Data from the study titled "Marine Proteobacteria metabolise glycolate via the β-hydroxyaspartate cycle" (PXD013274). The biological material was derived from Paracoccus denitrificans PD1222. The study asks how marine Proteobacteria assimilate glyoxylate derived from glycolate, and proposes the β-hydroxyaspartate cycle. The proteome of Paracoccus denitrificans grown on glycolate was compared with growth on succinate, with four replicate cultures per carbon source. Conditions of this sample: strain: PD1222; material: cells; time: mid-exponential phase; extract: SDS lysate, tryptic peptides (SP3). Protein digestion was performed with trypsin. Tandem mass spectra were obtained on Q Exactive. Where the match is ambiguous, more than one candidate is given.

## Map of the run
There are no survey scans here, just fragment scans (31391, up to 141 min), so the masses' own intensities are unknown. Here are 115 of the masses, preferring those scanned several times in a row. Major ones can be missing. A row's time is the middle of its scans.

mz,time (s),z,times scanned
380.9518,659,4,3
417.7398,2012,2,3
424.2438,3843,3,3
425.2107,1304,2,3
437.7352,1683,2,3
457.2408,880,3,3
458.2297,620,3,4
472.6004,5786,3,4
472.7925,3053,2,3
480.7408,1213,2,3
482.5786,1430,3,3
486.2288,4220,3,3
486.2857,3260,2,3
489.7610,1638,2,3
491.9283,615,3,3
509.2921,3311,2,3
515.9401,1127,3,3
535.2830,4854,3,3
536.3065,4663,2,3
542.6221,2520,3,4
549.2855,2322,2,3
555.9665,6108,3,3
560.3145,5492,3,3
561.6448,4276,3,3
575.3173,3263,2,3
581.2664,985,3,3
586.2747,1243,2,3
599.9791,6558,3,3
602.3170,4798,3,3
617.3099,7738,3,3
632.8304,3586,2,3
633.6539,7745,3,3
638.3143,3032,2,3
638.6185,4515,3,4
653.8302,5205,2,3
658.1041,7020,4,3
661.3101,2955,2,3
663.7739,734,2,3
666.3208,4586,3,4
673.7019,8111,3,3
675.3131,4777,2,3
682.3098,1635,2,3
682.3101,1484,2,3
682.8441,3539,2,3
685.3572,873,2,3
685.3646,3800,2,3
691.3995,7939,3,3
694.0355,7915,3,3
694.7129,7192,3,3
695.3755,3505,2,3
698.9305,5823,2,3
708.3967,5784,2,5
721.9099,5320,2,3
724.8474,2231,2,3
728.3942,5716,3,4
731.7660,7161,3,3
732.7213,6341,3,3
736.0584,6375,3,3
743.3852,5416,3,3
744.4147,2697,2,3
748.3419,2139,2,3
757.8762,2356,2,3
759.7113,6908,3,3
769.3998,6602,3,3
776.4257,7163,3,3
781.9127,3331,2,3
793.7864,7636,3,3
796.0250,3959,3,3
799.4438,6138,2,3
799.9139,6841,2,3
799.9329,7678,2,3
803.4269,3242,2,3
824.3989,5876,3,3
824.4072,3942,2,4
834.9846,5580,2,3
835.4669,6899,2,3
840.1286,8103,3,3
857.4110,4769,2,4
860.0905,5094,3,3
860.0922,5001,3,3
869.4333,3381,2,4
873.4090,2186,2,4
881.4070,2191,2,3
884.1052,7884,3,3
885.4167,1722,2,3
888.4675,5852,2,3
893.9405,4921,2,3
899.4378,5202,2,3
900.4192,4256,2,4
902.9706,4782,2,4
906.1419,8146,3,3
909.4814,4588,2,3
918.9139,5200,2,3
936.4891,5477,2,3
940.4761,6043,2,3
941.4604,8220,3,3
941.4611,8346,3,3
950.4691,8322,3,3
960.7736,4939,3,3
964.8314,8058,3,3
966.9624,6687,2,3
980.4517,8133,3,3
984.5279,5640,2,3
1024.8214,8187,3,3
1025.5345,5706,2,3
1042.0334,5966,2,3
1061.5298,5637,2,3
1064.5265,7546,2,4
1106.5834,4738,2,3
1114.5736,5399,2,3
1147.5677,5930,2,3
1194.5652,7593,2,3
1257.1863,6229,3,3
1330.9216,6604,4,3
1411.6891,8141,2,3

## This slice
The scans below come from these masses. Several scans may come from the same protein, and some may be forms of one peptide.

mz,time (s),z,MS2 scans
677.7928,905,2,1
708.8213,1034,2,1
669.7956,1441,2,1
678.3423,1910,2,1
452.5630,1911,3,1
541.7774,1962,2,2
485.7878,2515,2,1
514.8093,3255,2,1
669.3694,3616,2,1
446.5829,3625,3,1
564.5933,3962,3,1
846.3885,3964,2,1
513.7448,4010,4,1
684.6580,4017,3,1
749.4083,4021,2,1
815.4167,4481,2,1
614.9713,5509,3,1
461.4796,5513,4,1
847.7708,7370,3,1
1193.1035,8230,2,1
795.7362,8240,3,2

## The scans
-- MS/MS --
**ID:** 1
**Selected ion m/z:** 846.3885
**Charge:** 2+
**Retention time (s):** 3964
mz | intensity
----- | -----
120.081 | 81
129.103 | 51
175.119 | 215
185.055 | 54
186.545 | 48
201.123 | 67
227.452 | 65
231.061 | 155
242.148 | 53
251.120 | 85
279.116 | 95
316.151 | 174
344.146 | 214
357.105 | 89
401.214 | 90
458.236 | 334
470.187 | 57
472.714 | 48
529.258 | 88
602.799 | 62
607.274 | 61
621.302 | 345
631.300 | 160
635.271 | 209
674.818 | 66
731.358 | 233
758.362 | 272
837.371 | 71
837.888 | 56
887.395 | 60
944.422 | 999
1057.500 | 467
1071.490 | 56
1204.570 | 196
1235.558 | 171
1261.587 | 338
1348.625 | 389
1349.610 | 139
Hits:
1. DDLSGFIGEHYGPER (confidence 99%)
Protein: Peptidase M16 domain protein (Pden_4314, A1BA34)
Assignments: y1 175.119 | y3 401.214 | y4 458.236 | y5 621.302 | y6 758.362 | y7 887.395 | y8 944.422 | y8 2+ 472.714 | y9 1057.500 | y9 2+ 529.258 | y10 1204.570 | y10 2+ 602.799 | y11 1261.587 | y11 2+ 631.300 | y12 1348.625 | y12 2+ 674.818 | y13 2+ 731.358 | b2 231.061 | b3 344.146 | b6 635.271 | b10 1071.490 | b5-H2O 470.187 | a3 316.151 | a6 607.274 | parent-H2O 2+ 837.371 | parent-NH3 2+ 837.888 | int(LS) 201.123 | imm. F 120.081

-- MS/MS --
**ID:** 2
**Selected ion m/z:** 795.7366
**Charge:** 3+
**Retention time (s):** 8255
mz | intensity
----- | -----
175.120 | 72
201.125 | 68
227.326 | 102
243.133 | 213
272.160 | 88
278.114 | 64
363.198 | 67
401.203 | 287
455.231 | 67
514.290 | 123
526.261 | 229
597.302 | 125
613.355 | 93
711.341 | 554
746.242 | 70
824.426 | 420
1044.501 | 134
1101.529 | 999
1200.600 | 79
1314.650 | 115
Hits:
1. SALEIVESIENVGGYINAYTSR (confidence 99%)
Protein: Peptidase M16 domain protein (Pden_4314, A1BA34)
Assignments: y1 175.120 | y3 363.198 | y4 526.261 | y5 597.302 | y6 711.341 | y7 824.426 | y9 1044.501 | y10 1101.529 | y11 1200.600 | y12 1314.650 | b3 272.160 | b4 401.203 | b5 514.290 | b6 613.355 | int(SI) 201.125 | int(LE) 243.133 | int(GGY) 278.114

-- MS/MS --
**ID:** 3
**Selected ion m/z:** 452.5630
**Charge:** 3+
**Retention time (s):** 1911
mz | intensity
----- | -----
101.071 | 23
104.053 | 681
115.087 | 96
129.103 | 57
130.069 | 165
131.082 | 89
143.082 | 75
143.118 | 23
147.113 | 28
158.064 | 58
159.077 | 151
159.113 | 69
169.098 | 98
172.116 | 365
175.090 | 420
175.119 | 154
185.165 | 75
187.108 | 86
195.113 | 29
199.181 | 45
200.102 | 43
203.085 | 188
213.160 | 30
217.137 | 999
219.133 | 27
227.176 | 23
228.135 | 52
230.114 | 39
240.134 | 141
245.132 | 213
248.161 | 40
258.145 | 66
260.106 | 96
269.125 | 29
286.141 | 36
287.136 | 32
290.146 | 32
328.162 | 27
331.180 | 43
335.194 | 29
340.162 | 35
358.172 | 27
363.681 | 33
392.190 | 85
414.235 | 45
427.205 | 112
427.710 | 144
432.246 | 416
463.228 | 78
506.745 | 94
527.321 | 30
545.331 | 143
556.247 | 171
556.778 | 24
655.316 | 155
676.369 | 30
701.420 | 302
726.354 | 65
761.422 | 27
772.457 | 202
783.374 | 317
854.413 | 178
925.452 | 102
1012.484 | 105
Hits:
1. MIVSAAGAVEHDR (confidence 99%)
Protein: Peptidase M16 domain protein (Pden_4314, A1BA34)
Assignments: y1 175.119 | y2 290.146 | y3 427.205 | y4 556.247 | y5 655.316 | y5 2+ 328.162 | y6 726.354 | y6 2+ 363.681 | y7 783.374 | y7 2+ 392.190 | y8 854.413 | y8 2+ 427.710 | y9 925.452 | y9 2+ 463.228 | y10 1012.484 | y10 2+ 506.745 | b2 245.132 | a2 217.137 | int(AA-CO) 115.087 | int(SA-CO) 131.082 | int(AA) 143.082 | int(SA) 159.077 | int(VS-CO) 159.113 | int(VS-H2O) 169.098 | int(IV-CO) 185.165 | int(VS) 187.108 | int(AAG) 200.102 | int(IV) 213.160 | int(GAV) 228.135 | int(SAA) 230.114 | int(VSA-H2O) 240.134 | int(VSA) 258.145 | int(SAAG) 287.136 | imm. M 104.053

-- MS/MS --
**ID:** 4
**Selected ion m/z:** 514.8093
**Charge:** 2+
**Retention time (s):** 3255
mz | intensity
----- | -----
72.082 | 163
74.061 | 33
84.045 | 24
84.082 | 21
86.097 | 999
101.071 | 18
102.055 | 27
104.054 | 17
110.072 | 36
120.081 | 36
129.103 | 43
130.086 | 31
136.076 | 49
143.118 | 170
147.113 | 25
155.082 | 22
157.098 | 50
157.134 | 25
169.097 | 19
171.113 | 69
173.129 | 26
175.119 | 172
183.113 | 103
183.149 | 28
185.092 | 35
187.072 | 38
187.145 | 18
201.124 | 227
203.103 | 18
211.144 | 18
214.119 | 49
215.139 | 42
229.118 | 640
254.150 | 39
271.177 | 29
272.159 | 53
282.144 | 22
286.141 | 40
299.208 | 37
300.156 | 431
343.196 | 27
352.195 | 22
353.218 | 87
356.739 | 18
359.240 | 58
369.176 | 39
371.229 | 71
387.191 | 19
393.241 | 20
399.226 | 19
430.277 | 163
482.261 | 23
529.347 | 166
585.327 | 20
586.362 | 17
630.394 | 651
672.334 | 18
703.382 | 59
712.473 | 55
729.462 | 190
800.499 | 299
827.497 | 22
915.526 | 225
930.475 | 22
Hits:
1. IDAVTVAAIR (confidence 99%)
Protein: Peptidase M16 domain protein (Pden_4314, A1BA34)
Assignments: y1 175.119 | y3 359.240 | y4 430.277 | y5 529.347 | y6 630.394 | y7 729.462 | y8 800.499 | y9 915.526 | b2 229.118 | b3 300.156 | b4 399.226 | y2-NH3 271.177 | b3-H2O 282.144 | b5-H2O 482.261 | a2 201.124 | a3 272.159 | a4 371.229 | int(AV-CO) 143.118 | int(AV) 171.113 | int(DA) 187.072 | int(DAV) 286.141 | int(TVAA) 343.196 | imm. V 72.082 | imm. T 74.061 | imm. L/I 86.097

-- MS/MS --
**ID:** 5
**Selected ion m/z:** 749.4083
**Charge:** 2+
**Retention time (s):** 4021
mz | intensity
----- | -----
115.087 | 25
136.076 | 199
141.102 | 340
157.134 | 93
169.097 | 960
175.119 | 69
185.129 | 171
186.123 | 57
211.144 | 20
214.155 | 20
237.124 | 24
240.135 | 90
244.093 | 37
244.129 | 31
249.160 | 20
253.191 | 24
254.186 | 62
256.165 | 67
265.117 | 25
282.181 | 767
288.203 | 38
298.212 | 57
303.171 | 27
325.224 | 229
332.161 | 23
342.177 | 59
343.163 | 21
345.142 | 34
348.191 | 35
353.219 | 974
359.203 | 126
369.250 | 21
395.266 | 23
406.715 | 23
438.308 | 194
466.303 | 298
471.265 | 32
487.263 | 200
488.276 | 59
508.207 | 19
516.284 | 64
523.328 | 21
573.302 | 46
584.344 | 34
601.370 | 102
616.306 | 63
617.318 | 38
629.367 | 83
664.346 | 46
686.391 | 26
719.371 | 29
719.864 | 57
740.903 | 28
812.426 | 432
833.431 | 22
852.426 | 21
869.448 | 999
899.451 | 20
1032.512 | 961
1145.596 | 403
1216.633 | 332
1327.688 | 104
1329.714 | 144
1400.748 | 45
Hits:
1. PALALYGPVEGAPSR (confidence 99%)
Protein: Peptidase M16 domain protein (Pden_4314, A1BA34)
Assignments: y1 175.119 | y3 359.203 | y5 487.263 | y6 616.306 | y8 812.426 | y8 2+ 406.715 | y9 869.448 | y10 1032.512 | y11 1145.596 | y11 2+ 573.302 | y12 1216.633 | y13 1329.714 | y14 1400.748 | b2 169.097 | b3 282.181 | b4 353.219 | b5 466.303 | b6 629.367 | b7 686.391 | y3-NH3 342.177 | y9-NH3 852.426 | a2 141.102 | a3 254.186 | a4 325.224 | a5 438.308 | a6 601.370 | int(AL-CO) 157.134 | int(AL) 185.129 | int(ALA) 256.165 | int(LAL) 298.212 | int(ALY) 348.191 | int(ALAL) 369.250 | imm. Y 136.076

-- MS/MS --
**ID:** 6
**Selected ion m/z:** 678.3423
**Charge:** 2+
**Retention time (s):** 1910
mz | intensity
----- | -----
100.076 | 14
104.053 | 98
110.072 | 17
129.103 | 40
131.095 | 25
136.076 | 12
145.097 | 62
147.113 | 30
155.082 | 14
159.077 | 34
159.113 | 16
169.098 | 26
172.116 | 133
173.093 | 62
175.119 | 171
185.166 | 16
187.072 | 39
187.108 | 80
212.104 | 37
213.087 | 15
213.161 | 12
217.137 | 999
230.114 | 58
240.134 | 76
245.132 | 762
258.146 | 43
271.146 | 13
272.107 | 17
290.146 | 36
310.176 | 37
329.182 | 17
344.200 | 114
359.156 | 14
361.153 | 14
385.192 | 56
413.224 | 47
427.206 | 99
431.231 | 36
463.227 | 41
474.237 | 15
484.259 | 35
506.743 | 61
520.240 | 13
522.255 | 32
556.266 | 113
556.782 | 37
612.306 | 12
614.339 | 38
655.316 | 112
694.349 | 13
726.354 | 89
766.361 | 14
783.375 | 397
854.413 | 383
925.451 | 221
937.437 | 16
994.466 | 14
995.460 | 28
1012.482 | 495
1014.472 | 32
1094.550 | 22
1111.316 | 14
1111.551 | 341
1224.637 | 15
The same neutral mass as scan 3, in a different charge state and at about the same time. The peaks in common include that scan's y5, y6, y7, y8, y9, y9 2+, y10 and y10 2+.
Hits:
1. MIVSAAGAVEHDR (confidence 99%)
Protein: Peptidase M16 domain protein (Pden_4314, A1BA34)
Assignments: y1 175.119 | y2 290.146 | y3 427.206 | y5 655.316 | y6 726.354 | y7 783.375 | y8 854.413 | y9 925.451 | y9 2+ 463.227 | y10 1012.482 | y10 2+ 506.743 | y11 1111.551 | y12 1224.637 | b2 245.132 | b3 344.200 | b4 431.231 | y10-H2O 994.466 | y10-NH3 995.460 | b4-H2O 413.224 | b5-H2O 484.259 | a2 217.137 | int(SA) 159.077 | int(VS-CO) 159.113 | int(VS-H2O) 169.098 | int(IV-CO) 185.166 | int(VS) 187.108 | int(SAA-H2O) 212.104 | int(IV) 213.161 | int(SAA) 230.114 | int(VSA-H2O) 240.134 | int(VSA) 258.146 | int(VSAA) 329.182 | imm. M 104.053 | imm. H 110.072

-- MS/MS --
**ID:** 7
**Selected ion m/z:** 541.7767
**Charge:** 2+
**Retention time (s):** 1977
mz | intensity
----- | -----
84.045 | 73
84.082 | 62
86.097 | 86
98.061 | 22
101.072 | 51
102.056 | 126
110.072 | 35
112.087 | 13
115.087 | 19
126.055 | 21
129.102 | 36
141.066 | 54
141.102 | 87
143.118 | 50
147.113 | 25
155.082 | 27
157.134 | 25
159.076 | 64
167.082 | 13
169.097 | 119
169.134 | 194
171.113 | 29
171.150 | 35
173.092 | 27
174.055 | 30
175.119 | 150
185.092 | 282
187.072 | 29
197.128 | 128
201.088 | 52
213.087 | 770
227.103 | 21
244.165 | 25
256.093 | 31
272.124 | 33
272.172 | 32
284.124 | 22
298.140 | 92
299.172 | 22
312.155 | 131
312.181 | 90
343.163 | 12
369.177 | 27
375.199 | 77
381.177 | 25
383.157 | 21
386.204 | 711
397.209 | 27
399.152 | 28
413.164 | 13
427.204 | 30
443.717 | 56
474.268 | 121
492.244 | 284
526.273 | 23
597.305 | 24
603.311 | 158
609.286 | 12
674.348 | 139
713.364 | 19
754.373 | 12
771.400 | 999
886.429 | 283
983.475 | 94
Hits:
1. VPDPAEVAER (confidence 99%)
Protein: Peptidase M16 domain protein (Pden_4314, A1BA34)
Assignments: y1 175.119 | y3 375.199 | y4 474.268 | y5 603.311 | y6 674.348 | y7 771.400 | y7 2+ 386.204 | y8 886.429 | y8 2+ 443.717 | y9 983.475 | y9 2+ 492.244 | b2 197.128 | b3 312.155 | b6 609.286 | y7-NH3 754.373 | a2 169.134 | int(PA-CO) 141.102 | int(VA-CO) 143.118 | int(PA) 169.097 | int(VA) 171.113 | int(AE-CO) 173.092 | int(PD-CO) 185.092 | int(AE) 201.088 | int(PD) 213.087 | int(DPA) 284.124 | int(PAE) 298.140 | int(PDPA) 381.177 | int(PAEV) 397.209 | imm. E-H2O 84.045 | imm. E 102.056 | imm. R-NH3 112.087

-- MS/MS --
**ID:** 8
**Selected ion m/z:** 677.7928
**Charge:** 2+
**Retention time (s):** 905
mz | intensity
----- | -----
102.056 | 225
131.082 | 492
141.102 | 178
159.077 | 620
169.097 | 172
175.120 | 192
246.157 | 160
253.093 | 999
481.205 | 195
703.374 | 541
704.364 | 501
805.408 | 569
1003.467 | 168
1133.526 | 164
Hits:
1. SAEDM[Oxidation]TETEVAR (confidence 90%)
Protein: Peptidase M16 domain protein (Pden_4314, A1BA34)
Assignments: y1 175.120 | y2 246.157 | y6 704.364 | y7 805.408 | b2 159.077 | y9-CH4SO 1003.467 | a2 131.082 | imm. E 102.056

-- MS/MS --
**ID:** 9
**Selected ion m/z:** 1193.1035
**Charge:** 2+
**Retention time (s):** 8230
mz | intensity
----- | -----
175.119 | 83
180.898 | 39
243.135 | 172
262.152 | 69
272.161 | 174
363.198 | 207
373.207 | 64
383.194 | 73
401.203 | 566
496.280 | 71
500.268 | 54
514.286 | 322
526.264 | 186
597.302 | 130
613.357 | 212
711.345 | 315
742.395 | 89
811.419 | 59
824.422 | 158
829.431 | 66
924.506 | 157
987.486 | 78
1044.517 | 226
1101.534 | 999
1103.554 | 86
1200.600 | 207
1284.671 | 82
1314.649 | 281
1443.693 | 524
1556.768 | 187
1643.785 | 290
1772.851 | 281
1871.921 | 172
Same neutral mass as scan 2, in a different charge state and at about the same time. Shared peaks include that scan's y4, y5, y6, y7, y9, y10, y11 and y12.
Hits:
1. SALEIVESIENVGGYINAYTSR (confidence 99%)
Protein: Peptidase M16 domain protein (Pden_4314, A1BA34)
Assignments: y1 175.119 | y2 262.152 | y3 363.198 | y4 526.264 | y5 597.302 | y6 711.345 | y7 824.422 | y8 987.486 | y9 1044.517 | y10 1101.534 | y11 1200.600 | y12 1314.649 | y13 1443.693 | y14 1556.768 | y15 1643.785 | y16 1772.851 | y17 1871.921 | b3 272.161 | b4 401.203 | b5 514.286 | b6 613.357 | b7 742.395 | b8 829.431 | b12 1284.671 | b4-H2O 383.194 | b5-H2O 496.280 | b8-H2O 811.419 | b9-H2O 924.506 | a4 373.207 | int(LE) 243.135

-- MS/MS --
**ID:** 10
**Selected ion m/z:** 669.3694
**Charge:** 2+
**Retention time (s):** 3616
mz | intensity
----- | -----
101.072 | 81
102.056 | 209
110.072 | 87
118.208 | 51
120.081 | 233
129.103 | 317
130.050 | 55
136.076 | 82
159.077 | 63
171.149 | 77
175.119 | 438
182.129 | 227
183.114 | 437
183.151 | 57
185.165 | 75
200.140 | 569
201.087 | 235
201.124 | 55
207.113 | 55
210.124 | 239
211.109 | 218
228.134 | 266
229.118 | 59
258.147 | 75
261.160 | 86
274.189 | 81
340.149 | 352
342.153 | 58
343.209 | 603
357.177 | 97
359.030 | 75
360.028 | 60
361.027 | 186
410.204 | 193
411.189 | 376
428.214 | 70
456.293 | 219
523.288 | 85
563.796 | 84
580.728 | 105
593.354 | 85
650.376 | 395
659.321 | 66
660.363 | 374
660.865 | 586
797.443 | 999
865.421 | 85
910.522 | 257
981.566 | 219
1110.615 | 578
Hits:
1. QVEAIFGHLPAR (confidence 99%)
Protein: Peptidase M16 domain protein (Pden_4314, A1BA34)
Assignments: y1 175.119 | y3 343.209 | y4 456.293 | y5 593.354 | y6 650.376 | y7 797.443 | y8 910.522 | y9 981.566 | y10 1110.615 | b2 228.134 | b3 357.177 | b4 428.214 | b2-H2O 210.124 | b2-NH3 211.109 | b3-NH3 340.149 | b4-H2O 410.204 | b4-NH3 411.189 | b5-H2O 523.288 | b8-NH3 865.421 | a1 101.072 | a2 200.140 | parent-H2O 2+ 660.363 | parent-NH3 2+ 660.865 | int(EA) 201.087 | int(VE-CO) 201.124 | int(VE) 229.118 | int(IF) 261.160 | imm. E 102.056 | imm. H 110.072 | imm. F 120.081

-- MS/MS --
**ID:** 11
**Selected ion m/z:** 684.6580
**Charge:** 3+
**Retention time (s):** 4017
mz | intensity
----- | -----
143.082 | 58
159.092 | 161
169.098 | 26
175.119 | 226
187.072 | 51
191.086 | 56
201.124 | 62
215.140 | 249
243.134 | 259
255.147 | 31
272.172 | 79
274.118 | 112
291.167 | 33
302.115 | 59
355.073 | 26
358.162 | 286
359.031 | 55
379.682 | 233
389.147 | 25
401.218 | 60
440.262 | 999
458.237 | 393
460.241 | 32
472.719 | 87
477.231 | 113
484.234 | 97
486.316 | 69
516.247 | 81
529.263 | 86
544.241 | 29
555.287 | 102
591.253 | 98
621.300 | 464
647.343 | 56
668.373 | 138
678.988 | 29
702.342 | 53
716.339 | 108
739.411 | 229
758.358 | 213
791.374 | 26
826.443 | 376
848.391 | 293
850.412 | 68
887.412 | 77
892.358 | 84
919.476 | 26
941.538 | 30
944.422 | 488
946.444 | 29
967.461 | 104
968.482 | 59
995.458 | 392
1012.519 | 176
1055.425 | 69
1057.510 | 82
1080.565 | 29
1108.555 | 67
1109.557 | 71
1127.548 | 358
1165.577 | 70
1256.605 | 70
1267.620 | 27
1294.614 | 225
Compared with scan 1, the neutral mass is about 360.19 Da heavier. Recurring here: scan 1's y4, y5, y6, y7, y8, y8 2+, y9 and y9 2+. Shifted by that mass: that scan's b2 to 591.253 (b5 here), b6 to 995.458 (b9 here).
Hits:
1. FGRDDLSGFIGEHYGPER (confidence 98%)
Protein: Peptidase M16 domain protein (Pden_4314, A1BA34)
Assignments: y1 175.119 | y3 401.218 | y4 458.237 | y5 621.300 | y6 758.358 | y6 2+ 379.682 | y7 887.412 | y8 944.422 | y8 2+ 472.719 | y9 1057.510 | y9 2+ 529.263 | b5 591.253 | b7 791.374 | b8 848.391 | b9 995.458 | b10 1108.555 | b11 1165.577 | b12 1294.614 | b13 2+ 716.339 | a9 967.461 | parent-NH3 3+ 678.988 | int(GE) 187.072 | int(LS) 201.124 | b10 iso1 1109.557
Another precursor seems to contribute: IEDWSALDPAPR, charge 2, m/z 685.34; its peaks: b2 243.134 | y2 272.172 | b3 358.162 | y4 440.262 | b4 544.241 | y5 555.287 | y6 668.373 | y7 739.411 | y8 826.443 | y9 1012.519 | y10 1127.548

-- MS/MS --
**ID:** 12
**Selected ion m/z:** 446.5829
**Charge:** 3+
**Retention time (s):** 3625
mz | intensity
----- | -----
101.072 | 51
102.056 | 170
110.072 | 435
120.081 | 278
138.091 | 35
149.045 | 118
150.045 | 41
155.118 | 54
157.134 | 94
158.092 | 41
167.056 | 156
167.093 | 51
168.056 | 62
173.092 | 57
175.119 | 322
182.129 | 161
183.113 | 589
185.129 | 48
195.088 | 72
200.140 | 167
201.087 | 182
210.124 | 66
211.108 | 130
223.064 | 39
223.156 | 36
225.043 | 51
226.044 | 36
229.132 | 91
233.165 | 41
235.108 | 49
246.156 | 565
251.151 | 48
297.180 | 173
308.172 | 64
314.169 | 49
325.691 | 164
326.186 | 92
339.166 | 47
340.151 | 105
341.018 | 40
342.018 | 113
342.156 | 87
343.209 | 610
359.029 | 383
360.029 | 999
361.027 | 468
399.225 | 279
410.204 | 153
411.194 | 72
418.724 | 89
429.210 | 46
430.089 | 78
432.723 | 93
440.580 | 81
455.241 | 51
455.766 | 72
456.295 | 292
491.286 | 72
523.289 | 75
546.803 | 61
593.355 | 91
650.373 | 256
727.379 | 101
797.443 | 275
The same neutral mass as scan 10, in a different charge state and at about the same time. Shared peaks include scan 10's y1, y3, y4, y5, y6 and y7.
Hits:
1. QVEAIFGHLPAR (confidence 99%)
Protein: Peptidase M16 domain protein (Pden_4314, A1BA34)
Assignments: y1 175.119 | y2 246.156 | y3 343.209 | y4 456.295 | y5 593.355 | y5 2+ 297.180 | y6 650.373 | y6 2+ 325.691 | y7 797.443 | y7 2+ 399.225 | y8 2+ 455.766 | y9 2+ 491.286 | y1-NH3 158.092 | y2-NH3 229.132 | y3-NH3 326.186 | b2-H2O 210.124 | b2-NH3 211.108 | b3-H2O 339.166 | b3-NH3 340.151 | b4-H2O 410.204 | b5-H2O 523.289 | b7-H2O 727.379 | b8-H2O 2+ 432.723 | a1 101.072 | a2 200.140 | parent-H2O 3+ 440.580 | int(AI-CO) 157.134 | int(GH-CO) 167.093 | int(EA-CO) 173.092 | int(AI) 185.129 | int(GH) 195.088 | int(EA) 201.087 | int(HL-CO) 223.156 | int(HL) 251.151 | int(GHL) 308.172 | int(EAI) 314.169 | int(FGH) 342.156 | int(IFGH) 455.241 | imm. E 102.056 | imm. H 110.072 | imm. F 120.081

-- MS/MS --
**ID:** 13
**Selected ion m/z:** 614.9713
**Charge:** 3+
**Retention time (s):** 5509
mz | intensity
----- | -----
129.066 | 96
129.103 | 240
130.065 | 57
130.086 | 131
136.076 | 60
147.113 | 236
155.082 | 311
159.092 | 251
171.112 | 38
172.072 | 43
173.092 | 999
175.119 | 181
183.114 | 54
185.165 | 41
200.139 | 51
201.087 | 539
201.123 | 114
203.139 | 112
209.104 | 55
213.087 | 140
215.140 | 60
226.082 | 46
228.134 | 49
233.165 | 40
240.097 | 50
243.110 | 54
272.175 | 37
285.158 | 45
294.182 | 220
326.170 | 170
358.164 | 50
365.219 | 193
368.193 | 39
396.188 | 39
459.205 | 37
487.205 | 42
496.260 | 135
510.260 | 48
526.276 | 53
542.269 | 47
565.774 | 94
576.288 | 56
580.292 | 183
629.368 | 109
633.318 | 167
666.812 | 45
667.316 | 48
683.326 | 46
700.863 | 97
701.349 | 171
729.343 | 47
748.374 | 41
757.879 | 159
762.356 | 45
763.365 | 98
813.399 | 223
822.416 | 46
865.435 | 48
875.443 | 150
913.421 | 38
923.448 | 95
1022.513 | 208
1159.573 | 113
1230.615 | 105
Hits:
1. AEQNGIAHFLEHMAFK (confidence 99%)
Protein: Peptidase M16 domain protein (Pden_4314, A1BA34)
Assignments: y1 147.113 | y2 294.182 | y3 365.219 | y3 2+ 183.114 | y4 496.260 | y5 633.318 | y6 762.356 | y7 875.443 | y8 1022.513 | y9 1159.573 | y9 2+ 580.292 | y10 1230.615 | y12 2+ 700.863 | y13 2+ 757.879 | b2 201.087 | y1-H2O 129.103 | y1-NH3 130.086 | y14-NH3 2+ 813.399 | a2 173.092 | int(GI) 171.112 | int(NG) 172.072 | int(AH) 209.104 | int(QN) 243.110 | int(NGI) 285.158

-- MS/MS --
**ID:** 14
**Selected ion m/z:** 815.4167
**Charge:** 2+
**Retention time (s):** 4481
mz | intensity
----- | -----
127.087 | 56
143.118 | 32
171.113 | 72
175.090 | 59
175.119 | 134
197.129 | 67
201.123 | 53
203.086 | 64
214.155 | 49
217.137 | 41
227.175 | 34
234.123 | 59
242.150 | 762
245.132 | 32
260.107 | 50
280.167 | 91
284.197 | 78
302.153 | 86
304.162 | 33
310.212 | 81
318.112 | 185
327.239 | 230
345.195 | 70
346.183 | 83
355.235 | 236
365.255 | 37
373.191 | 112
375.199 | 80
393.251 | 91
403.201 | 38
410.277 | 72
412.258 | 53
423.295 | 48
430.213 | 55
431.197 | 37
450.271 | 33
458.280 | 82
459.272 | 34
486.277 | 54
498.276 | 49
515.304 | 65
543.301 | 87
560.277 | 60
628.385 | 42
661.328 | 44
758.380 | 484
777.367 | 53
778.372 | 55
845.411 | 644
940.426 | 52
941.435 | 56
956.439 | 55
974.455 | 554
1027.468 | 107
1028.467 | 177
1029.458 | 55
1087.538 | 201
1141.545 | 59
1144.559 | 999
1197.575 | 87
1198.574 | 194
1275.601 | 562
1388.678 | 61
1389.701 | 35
Hits:
1. AGLLMGLESPTGQAER (confidence 99%)
Protein: Peptidase M16 domain protein (Pden_4314, A1BA34)
Assignments: y1 175.119 | y2 304.162 | y3 375.199 | y5 560.277 | y6 661.328 | y7 758.380 | y8 845.411 | y9 974.455 | y10 1087.538 | y11 1144.559 | y12 1275.601 | y13 1388.678 | b3 242.150 | b4 355.235 | b5 486.277 | b6 543.301 | y9-H2O 956.439 | a3 214.155 | a4 327.239 | a5 458.280 | a6 515.304 | int(GL-CO) 143.118 | int(GL) 171.113 | int(LM-CO) 217.137 | int(LL) 227.175 | int(LM) 245.132 | int(GLL) 284.197 | int(LMG) 302.153
Another precursor seems to contribute: AMDIGLSYC[Carbamidomethyl]SAIGGGR, charge 2, m/z 814.38; its peaks: b2 203.086 | b3 318.112 | y4 346.183 | b4 431.197 | y5 459.272 | y8 777.367 | y9 940.426 | y10 1027.468 | y12 1197.575

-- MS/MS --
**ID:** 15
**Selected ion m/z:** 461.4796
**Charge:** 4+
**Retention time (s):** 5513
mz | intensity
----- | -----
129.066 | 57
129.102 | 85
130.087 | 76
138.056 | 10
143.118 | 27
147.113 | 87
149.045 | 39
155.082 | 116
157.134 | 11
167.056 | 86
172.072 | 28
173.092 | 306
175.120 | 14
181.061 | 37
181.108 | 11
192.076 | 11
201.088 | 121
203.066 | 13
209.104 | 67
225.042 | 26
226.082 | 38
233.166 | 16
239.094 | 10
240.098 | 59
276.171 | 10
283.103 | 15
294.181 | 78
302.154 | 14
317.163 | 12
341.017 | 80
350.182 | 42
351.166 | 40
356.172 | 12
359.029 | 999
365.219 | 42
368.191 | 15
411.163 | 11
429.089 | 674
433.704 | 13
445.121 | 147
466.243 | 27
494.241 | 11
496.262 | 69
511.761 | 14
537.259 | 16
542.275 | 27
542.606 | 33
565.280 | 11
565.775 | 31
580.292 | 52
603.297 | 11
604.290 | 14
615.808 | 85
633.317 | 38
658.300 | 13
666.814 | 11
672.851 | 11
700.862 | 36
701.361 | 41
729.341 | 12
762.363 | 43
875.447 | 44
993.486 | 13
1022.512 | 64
The same neutral mass as scan 13, at another charge and at about the same time. Shared peaks include that scan's y3, y4, y5, y6, y7, y8, y9 2+ and y12 2+.
Hits:
1. AEQNGIAHFLEHMAFK (confidence 99%)
Protein: Peptidase M16 domain protein (Pden_4314, A1BA34)
Assignments: y1 147.113 | y2 294.181 | y3 365.219 | y4 496.262 | y5 633.317 | y5 2+ 317.163 | y6 762.363 | y7 875.447 | y8 1022.512 | y8 2+ 511.761 | y9 2+ 580.292 | y10 2+ 615.808 | y12 2+ 700.862 | b2 201.088 | y1-H2O 129.102 | y1-NH3 130.087 | y2-H2O 276.171 | a2 173.092 | int(AHF) 356.172 | y12 2+ iso1 701.361

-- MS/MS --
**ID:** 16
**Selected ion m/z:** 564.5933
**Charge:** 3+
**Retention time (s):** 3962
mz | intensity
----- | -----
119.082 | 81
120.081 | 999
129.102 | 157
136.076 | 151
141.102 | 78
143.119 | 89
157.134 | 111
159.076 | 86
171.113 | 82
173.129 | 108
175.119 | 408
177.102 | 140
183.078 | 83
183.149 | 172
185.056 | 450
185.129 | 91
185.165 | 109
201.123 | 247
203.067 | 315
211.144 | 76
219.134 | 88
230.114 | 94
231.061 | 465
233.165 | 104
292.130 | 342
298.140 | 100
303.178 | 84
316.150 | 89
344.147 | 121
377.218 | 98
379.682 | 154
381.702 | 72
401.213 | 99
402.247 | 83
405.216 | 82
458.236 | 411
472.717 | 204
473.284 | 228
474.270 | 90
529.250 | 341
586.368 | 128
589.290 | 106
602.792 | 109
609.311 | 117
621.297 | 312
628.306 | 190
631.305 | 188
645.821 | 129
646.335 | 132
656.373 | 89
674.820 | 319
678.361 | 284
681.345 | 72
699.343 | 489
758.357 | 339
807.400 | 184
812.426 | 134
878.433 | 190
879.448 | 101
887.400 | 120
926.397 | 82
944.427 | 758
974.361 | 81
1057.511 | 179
The same neutral mass as scan 1, at another charge and at about the same time. The peaks in common include that scan's y7, y8, y8 2+, y9, y9 2+, y10 2+, y11 2+ and y12 2+.
Hits:
1. DDLSGFIGEHYGPER (confidence 99%)
Protein: Peptidase M16 domain protein (Pden_4314, A1BA34)
Assignments: y1 175.119 | y3 401.213 | y4 458.236 | y5 621.297 | y6 758.357 | y6 2+ 379.682 | y7 887.400 | y8 944.427 | y8 2+ 472.717 | y9 1057.511 | y9 2+ 529.250 | y10 2+ 602.792 | y11 2+ 631.305 | y12 2+ 674.820 | b2 231.061 | b3 344.147 | y8-H2O 926.397 | a2 203.067 | a3 316.150 | int(IG-CO) 143.119 | int(IG) 171.113 | int(LS-CO) 173.129 | int(LS) 201.123 | int(SGF) 292.130 | int(LSGF) 405.216 | imm. F 120.081 | imm. Y 136.076

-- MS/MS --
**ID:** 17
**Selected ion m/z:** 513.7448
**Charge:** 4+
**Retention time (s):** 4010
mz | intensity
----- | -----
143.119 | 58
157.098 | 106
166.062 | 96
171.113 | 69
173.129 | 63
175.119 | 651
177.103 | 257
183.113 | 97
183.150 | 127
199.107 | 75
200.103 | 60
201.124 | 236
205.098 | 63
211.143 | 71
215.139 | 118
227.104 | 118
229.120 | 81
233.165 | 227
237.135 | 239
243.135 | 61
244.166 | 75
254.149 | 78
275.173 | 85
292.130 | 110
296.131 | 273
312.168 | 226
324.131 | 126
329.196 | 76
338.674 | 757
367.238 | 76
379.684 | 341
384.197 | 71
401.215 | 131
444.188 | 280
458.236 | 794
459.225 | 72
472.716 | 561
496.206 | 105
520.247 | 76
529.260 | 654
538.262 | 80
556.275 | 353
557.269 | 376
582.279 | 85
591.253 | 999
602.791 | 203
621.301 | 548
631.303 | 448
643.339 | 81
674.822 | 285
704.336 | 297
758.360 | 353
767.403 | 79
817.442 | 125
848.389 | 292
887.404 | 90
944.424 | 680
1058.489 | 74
The same neutral mass as scan 11, at another charge and at about the same time. Shared peaks include that scan's y4, y5, y6, y6 2+, y7, y8, y8 2+ and y9 2+.
Hits:
1. FGRDDLSGFIGEHYGPER (confidence 99%)
Protein: Peptidase M16 domain protein (Pden_4314, A1BA34)
Assignments: y1 175.119 | y3 401.215 | y4 458.236 | y5 621.301 | y6 758.360 | y6 2+ 379.684 | y7 887.404 | y8 944.424 | y8 2+ 472.716 | y9 2+ 529.260 | y10 2+ 602.791 | y11 2+ 631.303 | y12 2+ 674.822 | b2 205.098 | b5 591.253 | b5 2+ 296.131 | b6 704.336 | b8 848.389 | y9-H2O 2+ 520.247 | a2 177.103 | int(IG-CO) 143.119 | int(IG) 171.113 | int(LS-CO) 173.129 | int(LS-H2O) 183.113 | int(PE-CO) 199.107 | int(LS) 201.124 | int(PE) 227.104 | int(DL) 229.120 | int(SGF) 292.130 | int(GEH) 324.131 | int(GRDD) 444.188

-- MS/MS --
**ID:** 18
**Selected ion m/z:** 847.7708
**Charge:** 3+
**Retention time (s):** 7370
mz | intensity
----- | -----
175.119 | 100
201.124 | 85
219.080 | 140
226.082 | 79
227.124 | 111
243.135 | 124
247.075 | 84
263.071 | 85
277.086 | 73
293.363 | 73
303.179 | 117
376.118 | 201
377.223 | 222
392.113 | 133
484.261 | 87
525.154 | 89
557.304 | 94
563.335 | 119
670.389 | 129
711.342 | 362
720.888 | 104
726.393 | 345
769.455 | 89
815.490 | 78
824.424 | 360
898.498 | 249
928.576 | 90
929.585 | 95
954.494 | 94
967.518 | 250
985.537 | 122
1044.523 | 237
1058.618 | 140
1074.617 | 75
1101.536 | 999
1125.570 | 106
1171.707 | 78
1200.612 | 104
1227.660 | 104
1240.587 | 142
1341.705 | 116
Against scan 9, this peptide measures about 156.10 Da heavier. Recurring here: scan 9's y1, y6, y7, y9, y10 and y11. Moved by the same mass: that scan's b4 to 557.304 (b5 here), b5 to 670.389 (b6 here), b6 to 769.455 (b7 here), b7 to 898.498 (b8 here), b8 to 985.537 (b9 here).
Hits:
1. RSALEIVESIENVGGYINAYTSR (confidence 99%)
Protein: Peptidase M16 domain protein (Pden_4314, A1BA34)
Assignments: y1 175.119 | y6 711.342 | y7 824.424 | y9 1044.523 | y10 1101.536 | y11 1200.612 | b5 557.304 | b6 670.389 | b7 769.455 | b8 898.498 | b9 985.537 | b11 1227.660 | b12 1341.705 | b13 2+ 720.888 | b9-H2O 967.518 | b9-H2O 2+ 484.261 | int(SI) 201.124 | int(LE) 243.135

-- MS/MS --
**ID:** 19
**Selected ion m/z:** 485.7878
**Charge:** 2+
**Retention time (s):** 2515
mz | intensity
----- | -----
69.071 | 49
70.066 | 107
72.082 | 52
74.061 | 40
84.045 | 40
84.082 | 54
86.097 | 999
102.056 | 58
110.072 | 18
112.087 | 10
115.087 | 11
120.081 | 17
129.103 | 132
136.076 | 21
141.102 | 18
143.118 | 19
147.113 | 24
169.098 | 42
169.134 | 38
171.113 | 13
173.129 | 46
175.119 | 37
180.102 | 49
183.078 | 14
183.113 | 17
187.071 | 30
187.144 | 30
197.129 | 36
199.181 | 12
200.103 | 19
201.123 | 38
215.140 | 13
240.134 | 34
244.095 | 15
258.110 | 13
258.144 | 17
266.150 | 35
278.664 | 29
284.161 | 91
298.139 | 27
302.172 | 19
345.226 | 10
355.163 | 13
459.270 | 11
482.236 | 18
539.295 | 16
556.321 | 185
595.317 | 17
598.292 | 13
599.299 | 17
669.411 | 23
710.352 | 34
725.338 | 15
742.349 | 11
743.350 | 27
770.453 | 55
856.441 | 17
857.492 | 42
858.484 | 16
Hits:
1. ISTLPNGLR (confidence 99%)
Protein: Peptidase M16 domain protein (Pden_4314, A1BA34)
Assignments: y1 175.119 | y3 345.226 | y4 459.270 | y5 556.321 | y5 2+ 278.664 | y6 669.411 | y7 770.453 | y8 857.492 | b2 201.123 | b3 302.172 | y5-NH3 539.295 | b2-H2O 183.113 | b3-H2O 284.161 | a2 173.129 | int(GL-CO) 143.118 | int(GL) 171.113 | int(TL-CO) 187.144 | int(TL-H2O) 197.129 | int(TL) 215.140 | imm. P 70.066 | imm. T 74.061 | imm. L/I 86.097 | imm. R-NH3 112.087

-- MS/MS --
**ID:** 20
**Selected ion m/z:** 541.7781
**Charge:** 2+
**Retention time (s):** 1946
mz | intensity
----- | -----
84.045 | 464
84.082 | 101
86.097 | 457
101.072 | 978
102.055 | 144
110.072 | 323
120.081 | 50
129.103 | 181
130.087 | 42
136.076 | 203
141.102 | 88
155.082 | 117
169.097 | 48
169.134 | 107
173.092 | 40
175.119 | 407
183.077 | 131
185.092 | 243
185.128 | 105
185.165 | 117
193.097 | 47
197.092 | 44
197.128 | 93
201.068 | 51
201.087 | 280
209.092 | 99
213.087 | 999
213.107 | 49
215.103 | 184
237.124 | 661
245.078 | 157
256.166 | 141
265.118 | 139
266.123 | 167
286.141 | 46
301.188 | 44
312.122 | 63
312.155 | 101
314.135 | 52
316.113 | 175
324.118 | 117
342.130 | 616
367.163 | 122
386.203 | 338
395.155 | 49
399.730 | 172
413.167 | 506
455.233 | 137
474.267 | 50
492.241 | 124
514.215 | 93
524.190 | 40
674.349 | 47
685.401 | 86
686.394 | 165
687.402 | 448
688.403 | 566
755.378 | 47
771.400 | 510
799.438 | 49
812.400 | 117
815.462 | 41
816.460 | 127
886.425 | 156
Same precursor as scan 7. The peaks in common include that scan's b3, y1, y4, y6, y7, y7 2+, y8 and y9 2+.
Hits:
1. VPDPAEVAER (confidence 99%)
Protein: Peptidase M16 domain protein (Pden_4314, A1BA34)
Assignments: y1 175.119 | y4 474.267 | y6 674.349 | y7 771.400 | y7 2+ 386.203 | y8 886.425 | y9 2+ 492.241 | b2 197.128 | b3 312.155 | a2 169.134 | imm. E-H2O 84.045 | imm. E 102.055

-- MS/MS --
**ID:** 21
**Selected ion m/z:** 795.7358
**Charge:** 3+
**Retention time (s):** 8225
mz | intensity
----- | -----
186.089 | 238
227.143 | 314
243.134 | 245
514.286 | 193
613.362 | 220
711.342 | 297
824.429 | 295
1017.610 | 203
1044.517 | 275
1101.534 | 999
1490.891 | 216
The same precursor as scan 2. Shared peaks include scan 2's b5, b6, y6, y7, y9 and y10.
Hits:
1. SALEIVESIENVGGYINAYTSR (confidence 90%)
Protein: Peptidase M16 domain protein (Pden_4314, A1BA34)
Assignments: y6 711.342 | y7 824.429 | y9 1044.517 | y10 1101.534 | b5 514.286 | b6 613.362 | int(NA) 186.089 | int(LE) 243.134

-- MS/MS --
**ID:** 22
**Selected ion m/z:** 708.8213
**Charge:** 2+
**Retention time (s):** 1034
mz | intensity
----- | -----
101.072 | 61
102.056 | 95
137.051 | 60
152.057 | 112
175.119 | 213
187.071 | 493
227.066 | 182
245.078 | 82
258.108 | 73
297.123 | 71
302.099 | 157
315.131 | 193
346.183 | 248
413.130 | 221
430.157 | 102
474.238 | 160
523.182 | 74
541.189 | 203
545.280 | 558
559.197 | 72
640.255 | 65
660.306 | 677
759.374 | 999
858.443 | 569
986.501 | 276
Hits:
1. EDGEQVVDAQGNR (confidence 99%)
Protein: Arsenate reductase (Pden_3341, A1B7C1)
Assignments: y1 175.119 | y3 346.183 | y4 474.238 | y5 545.280 | y6 660.306 | y7 759.374 | y8 858.443 | y9 986.501 | b2 245.078 | b3 302.099 | b5 559.197 | b2-H2O 227.066 | b4-H2O 413.130 | b5-H2O 541.189 | b6-H2O 640.255 | a1 102.056 | int(GE) 187.071 | int(EQ) 258.108 | int(GEQ) 315.131 | int(DGEQ) 430.157 | imm. Q 101.072

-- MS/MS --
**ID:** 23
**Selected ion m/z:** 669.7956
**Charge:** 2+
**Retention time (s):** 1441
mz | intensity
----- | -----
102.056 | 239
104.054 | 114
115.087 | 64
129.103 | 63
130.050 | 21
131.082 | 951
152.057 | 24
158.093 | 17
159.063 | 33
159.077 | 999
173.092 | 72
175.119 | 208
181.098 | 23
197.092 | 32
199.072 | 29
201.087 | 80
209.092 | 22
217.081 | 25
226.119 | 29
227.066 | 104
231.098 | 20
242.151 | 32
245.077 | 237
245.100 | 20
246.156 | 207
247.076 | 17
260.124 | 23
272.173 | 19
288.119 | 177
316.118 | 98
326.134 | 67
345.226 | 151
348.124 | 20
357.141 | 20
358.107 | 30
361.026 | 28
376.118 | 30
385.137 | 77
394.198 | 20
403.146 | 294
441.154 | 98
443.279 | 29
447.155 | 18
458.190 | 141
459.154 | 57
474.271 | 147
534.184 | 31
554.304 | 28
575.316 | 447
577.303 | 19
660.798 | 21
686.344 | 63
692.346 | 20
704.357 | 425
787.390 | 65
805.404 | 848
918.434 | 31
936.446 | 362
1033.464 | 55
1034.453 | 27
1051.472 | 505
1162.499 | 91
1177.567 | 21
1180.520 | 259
Compared with scan 8, the neutral mass is about 15.99 Da lighter. The peaks in common include scan 8's b2, y1, y2, y6 and y7.
Hits:
1. SAEDMTETEVAR (confidence 99%)
Protein: Peptidase M16 domain protein (Pden_4314, A1BA34)
Assignments: y1 175.119 | y2 246.156 | y3 345.226 | y4 474.271 | y5 575.316 | y6 704.357 | y7 805.404 | y8 936.446 | y9 1051.472 | y10 1180.520 | b2 159.077 | b3 288.119 | b4 403.146 | b5 534.184 | y1-NH3 158.093 | y6-H2O 686.344 | y7-H2O 787.390 | y7-H2O 2+ 394.198 | y8-H2O 918.434 | y9-H2O 1033.464 | y9-NH3 1034.453 | y10-H2O 1162.499 | b4-H2O 385.137 | a2 131.082 | a3 260.124 | int(AE-CO) 173.092 | int(AE) 201.087 | int(ED-CO) 217.081 | int(ED-H2O) 227.066 | int(TE) 231.098 | int(ED) 245.077 | int(DM) 247.076 | int(DMT) 348.124 | int(EDM-H2O) 358.107 | int(EDM) 376.118 | int(AEDM) 447.155 | imm. E 102.056 | imm. M 104.054

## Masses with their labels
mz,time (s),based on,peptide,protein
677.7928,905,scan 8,SAEDM[Oxidation]TETEVAR,Peptidase M16 domain protein (A1BA34)
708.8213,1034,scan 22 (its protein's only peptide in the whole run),EDGEQVVDAQGNR,Arsenate reductase (A1B7C1) (rests on one peptide)
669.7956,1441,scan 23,SAEDMTETEVAR,Peptidase M16 domain protein (A1BA34)
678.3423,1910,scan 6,MIVSAAGAVEHDR,Peptidase M16 domain protein (A1BA34)
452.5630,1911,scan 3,MIVSAAGAVEHDR,Peptidase M16 domain protein (A1BA34)
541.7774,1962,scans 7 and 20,VPDPAEVAER,Peptidase M16 domain protein (A1BA34)
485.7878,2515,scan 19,ISTLPNGLR,Peptidase M16 domain protein (A1BA34)
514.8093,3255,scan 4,IDAVTVAAIR,Peptidase M16 domain protein (A1BA34)
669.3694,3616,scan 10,QVEAIFGHLPAR,Peptidase M16 domain protein (A1BA34)
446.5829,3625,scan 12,QVEAIFGHLPAR,Peptidase M16 domain protein (A1BA34)
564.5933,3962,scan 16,DDLSGFIGEHYGPER,Peptidase M16 domain protein (A1BA34)
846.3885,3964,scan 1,DDLSGFIGEHYGPER,Peptidase M16 domain protein (A1BA34)
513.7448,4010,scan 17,FGRDDLSGFIGEHYGPER,Peptidase M16 domain protein (A1BA34)
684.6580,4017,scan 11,FGRDDLSGFIGEHYGPER,Peptidase M16 domain protein (A1BA34)
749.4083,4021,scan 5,PALALYGPVEGAPSR,Peptidase M16 domain protein (A1BA34)
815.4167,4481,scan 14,AGLLMGLESPTGQAER,Peptidase M16 domain protein (A1BA34)
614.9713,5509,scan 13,AEQNGIAHFLEHMAFK,Peptidase M16 domain protein (A1BA34)
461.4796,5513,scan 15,AEQNGIAHFLEHMAFK,Peptidase M16 domain protein (A1BA34)
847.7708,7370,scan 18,RSALEIVESIENVGGYINAYTSR,Peptidase M16 domain protein (A1BA34)
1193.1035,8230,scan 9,SALEIVESIENVGGYINAYTSR,Peptidase M16 domain protein (A1BA34)
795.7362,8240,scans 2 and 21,SALEIVESIENVGGYINAYTSR,Peptidase M16 domain protein (A1BA34)

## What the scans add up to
- Scans 1, 2, 3, 4, 5, 6, 7, 8, 9, 10, 11, 12, 13, 14, 15, 16, 17, 18, 19, 20, 21 and 23: 13 peptides of Peptidase M16 domain protein (Pden_4314, A1BA34). These scans cover residues 6-14, 41-56, 61-83, 168-198, 202-213, 323-334, 341-356, 367-386 and 398-412 of its 421 residues.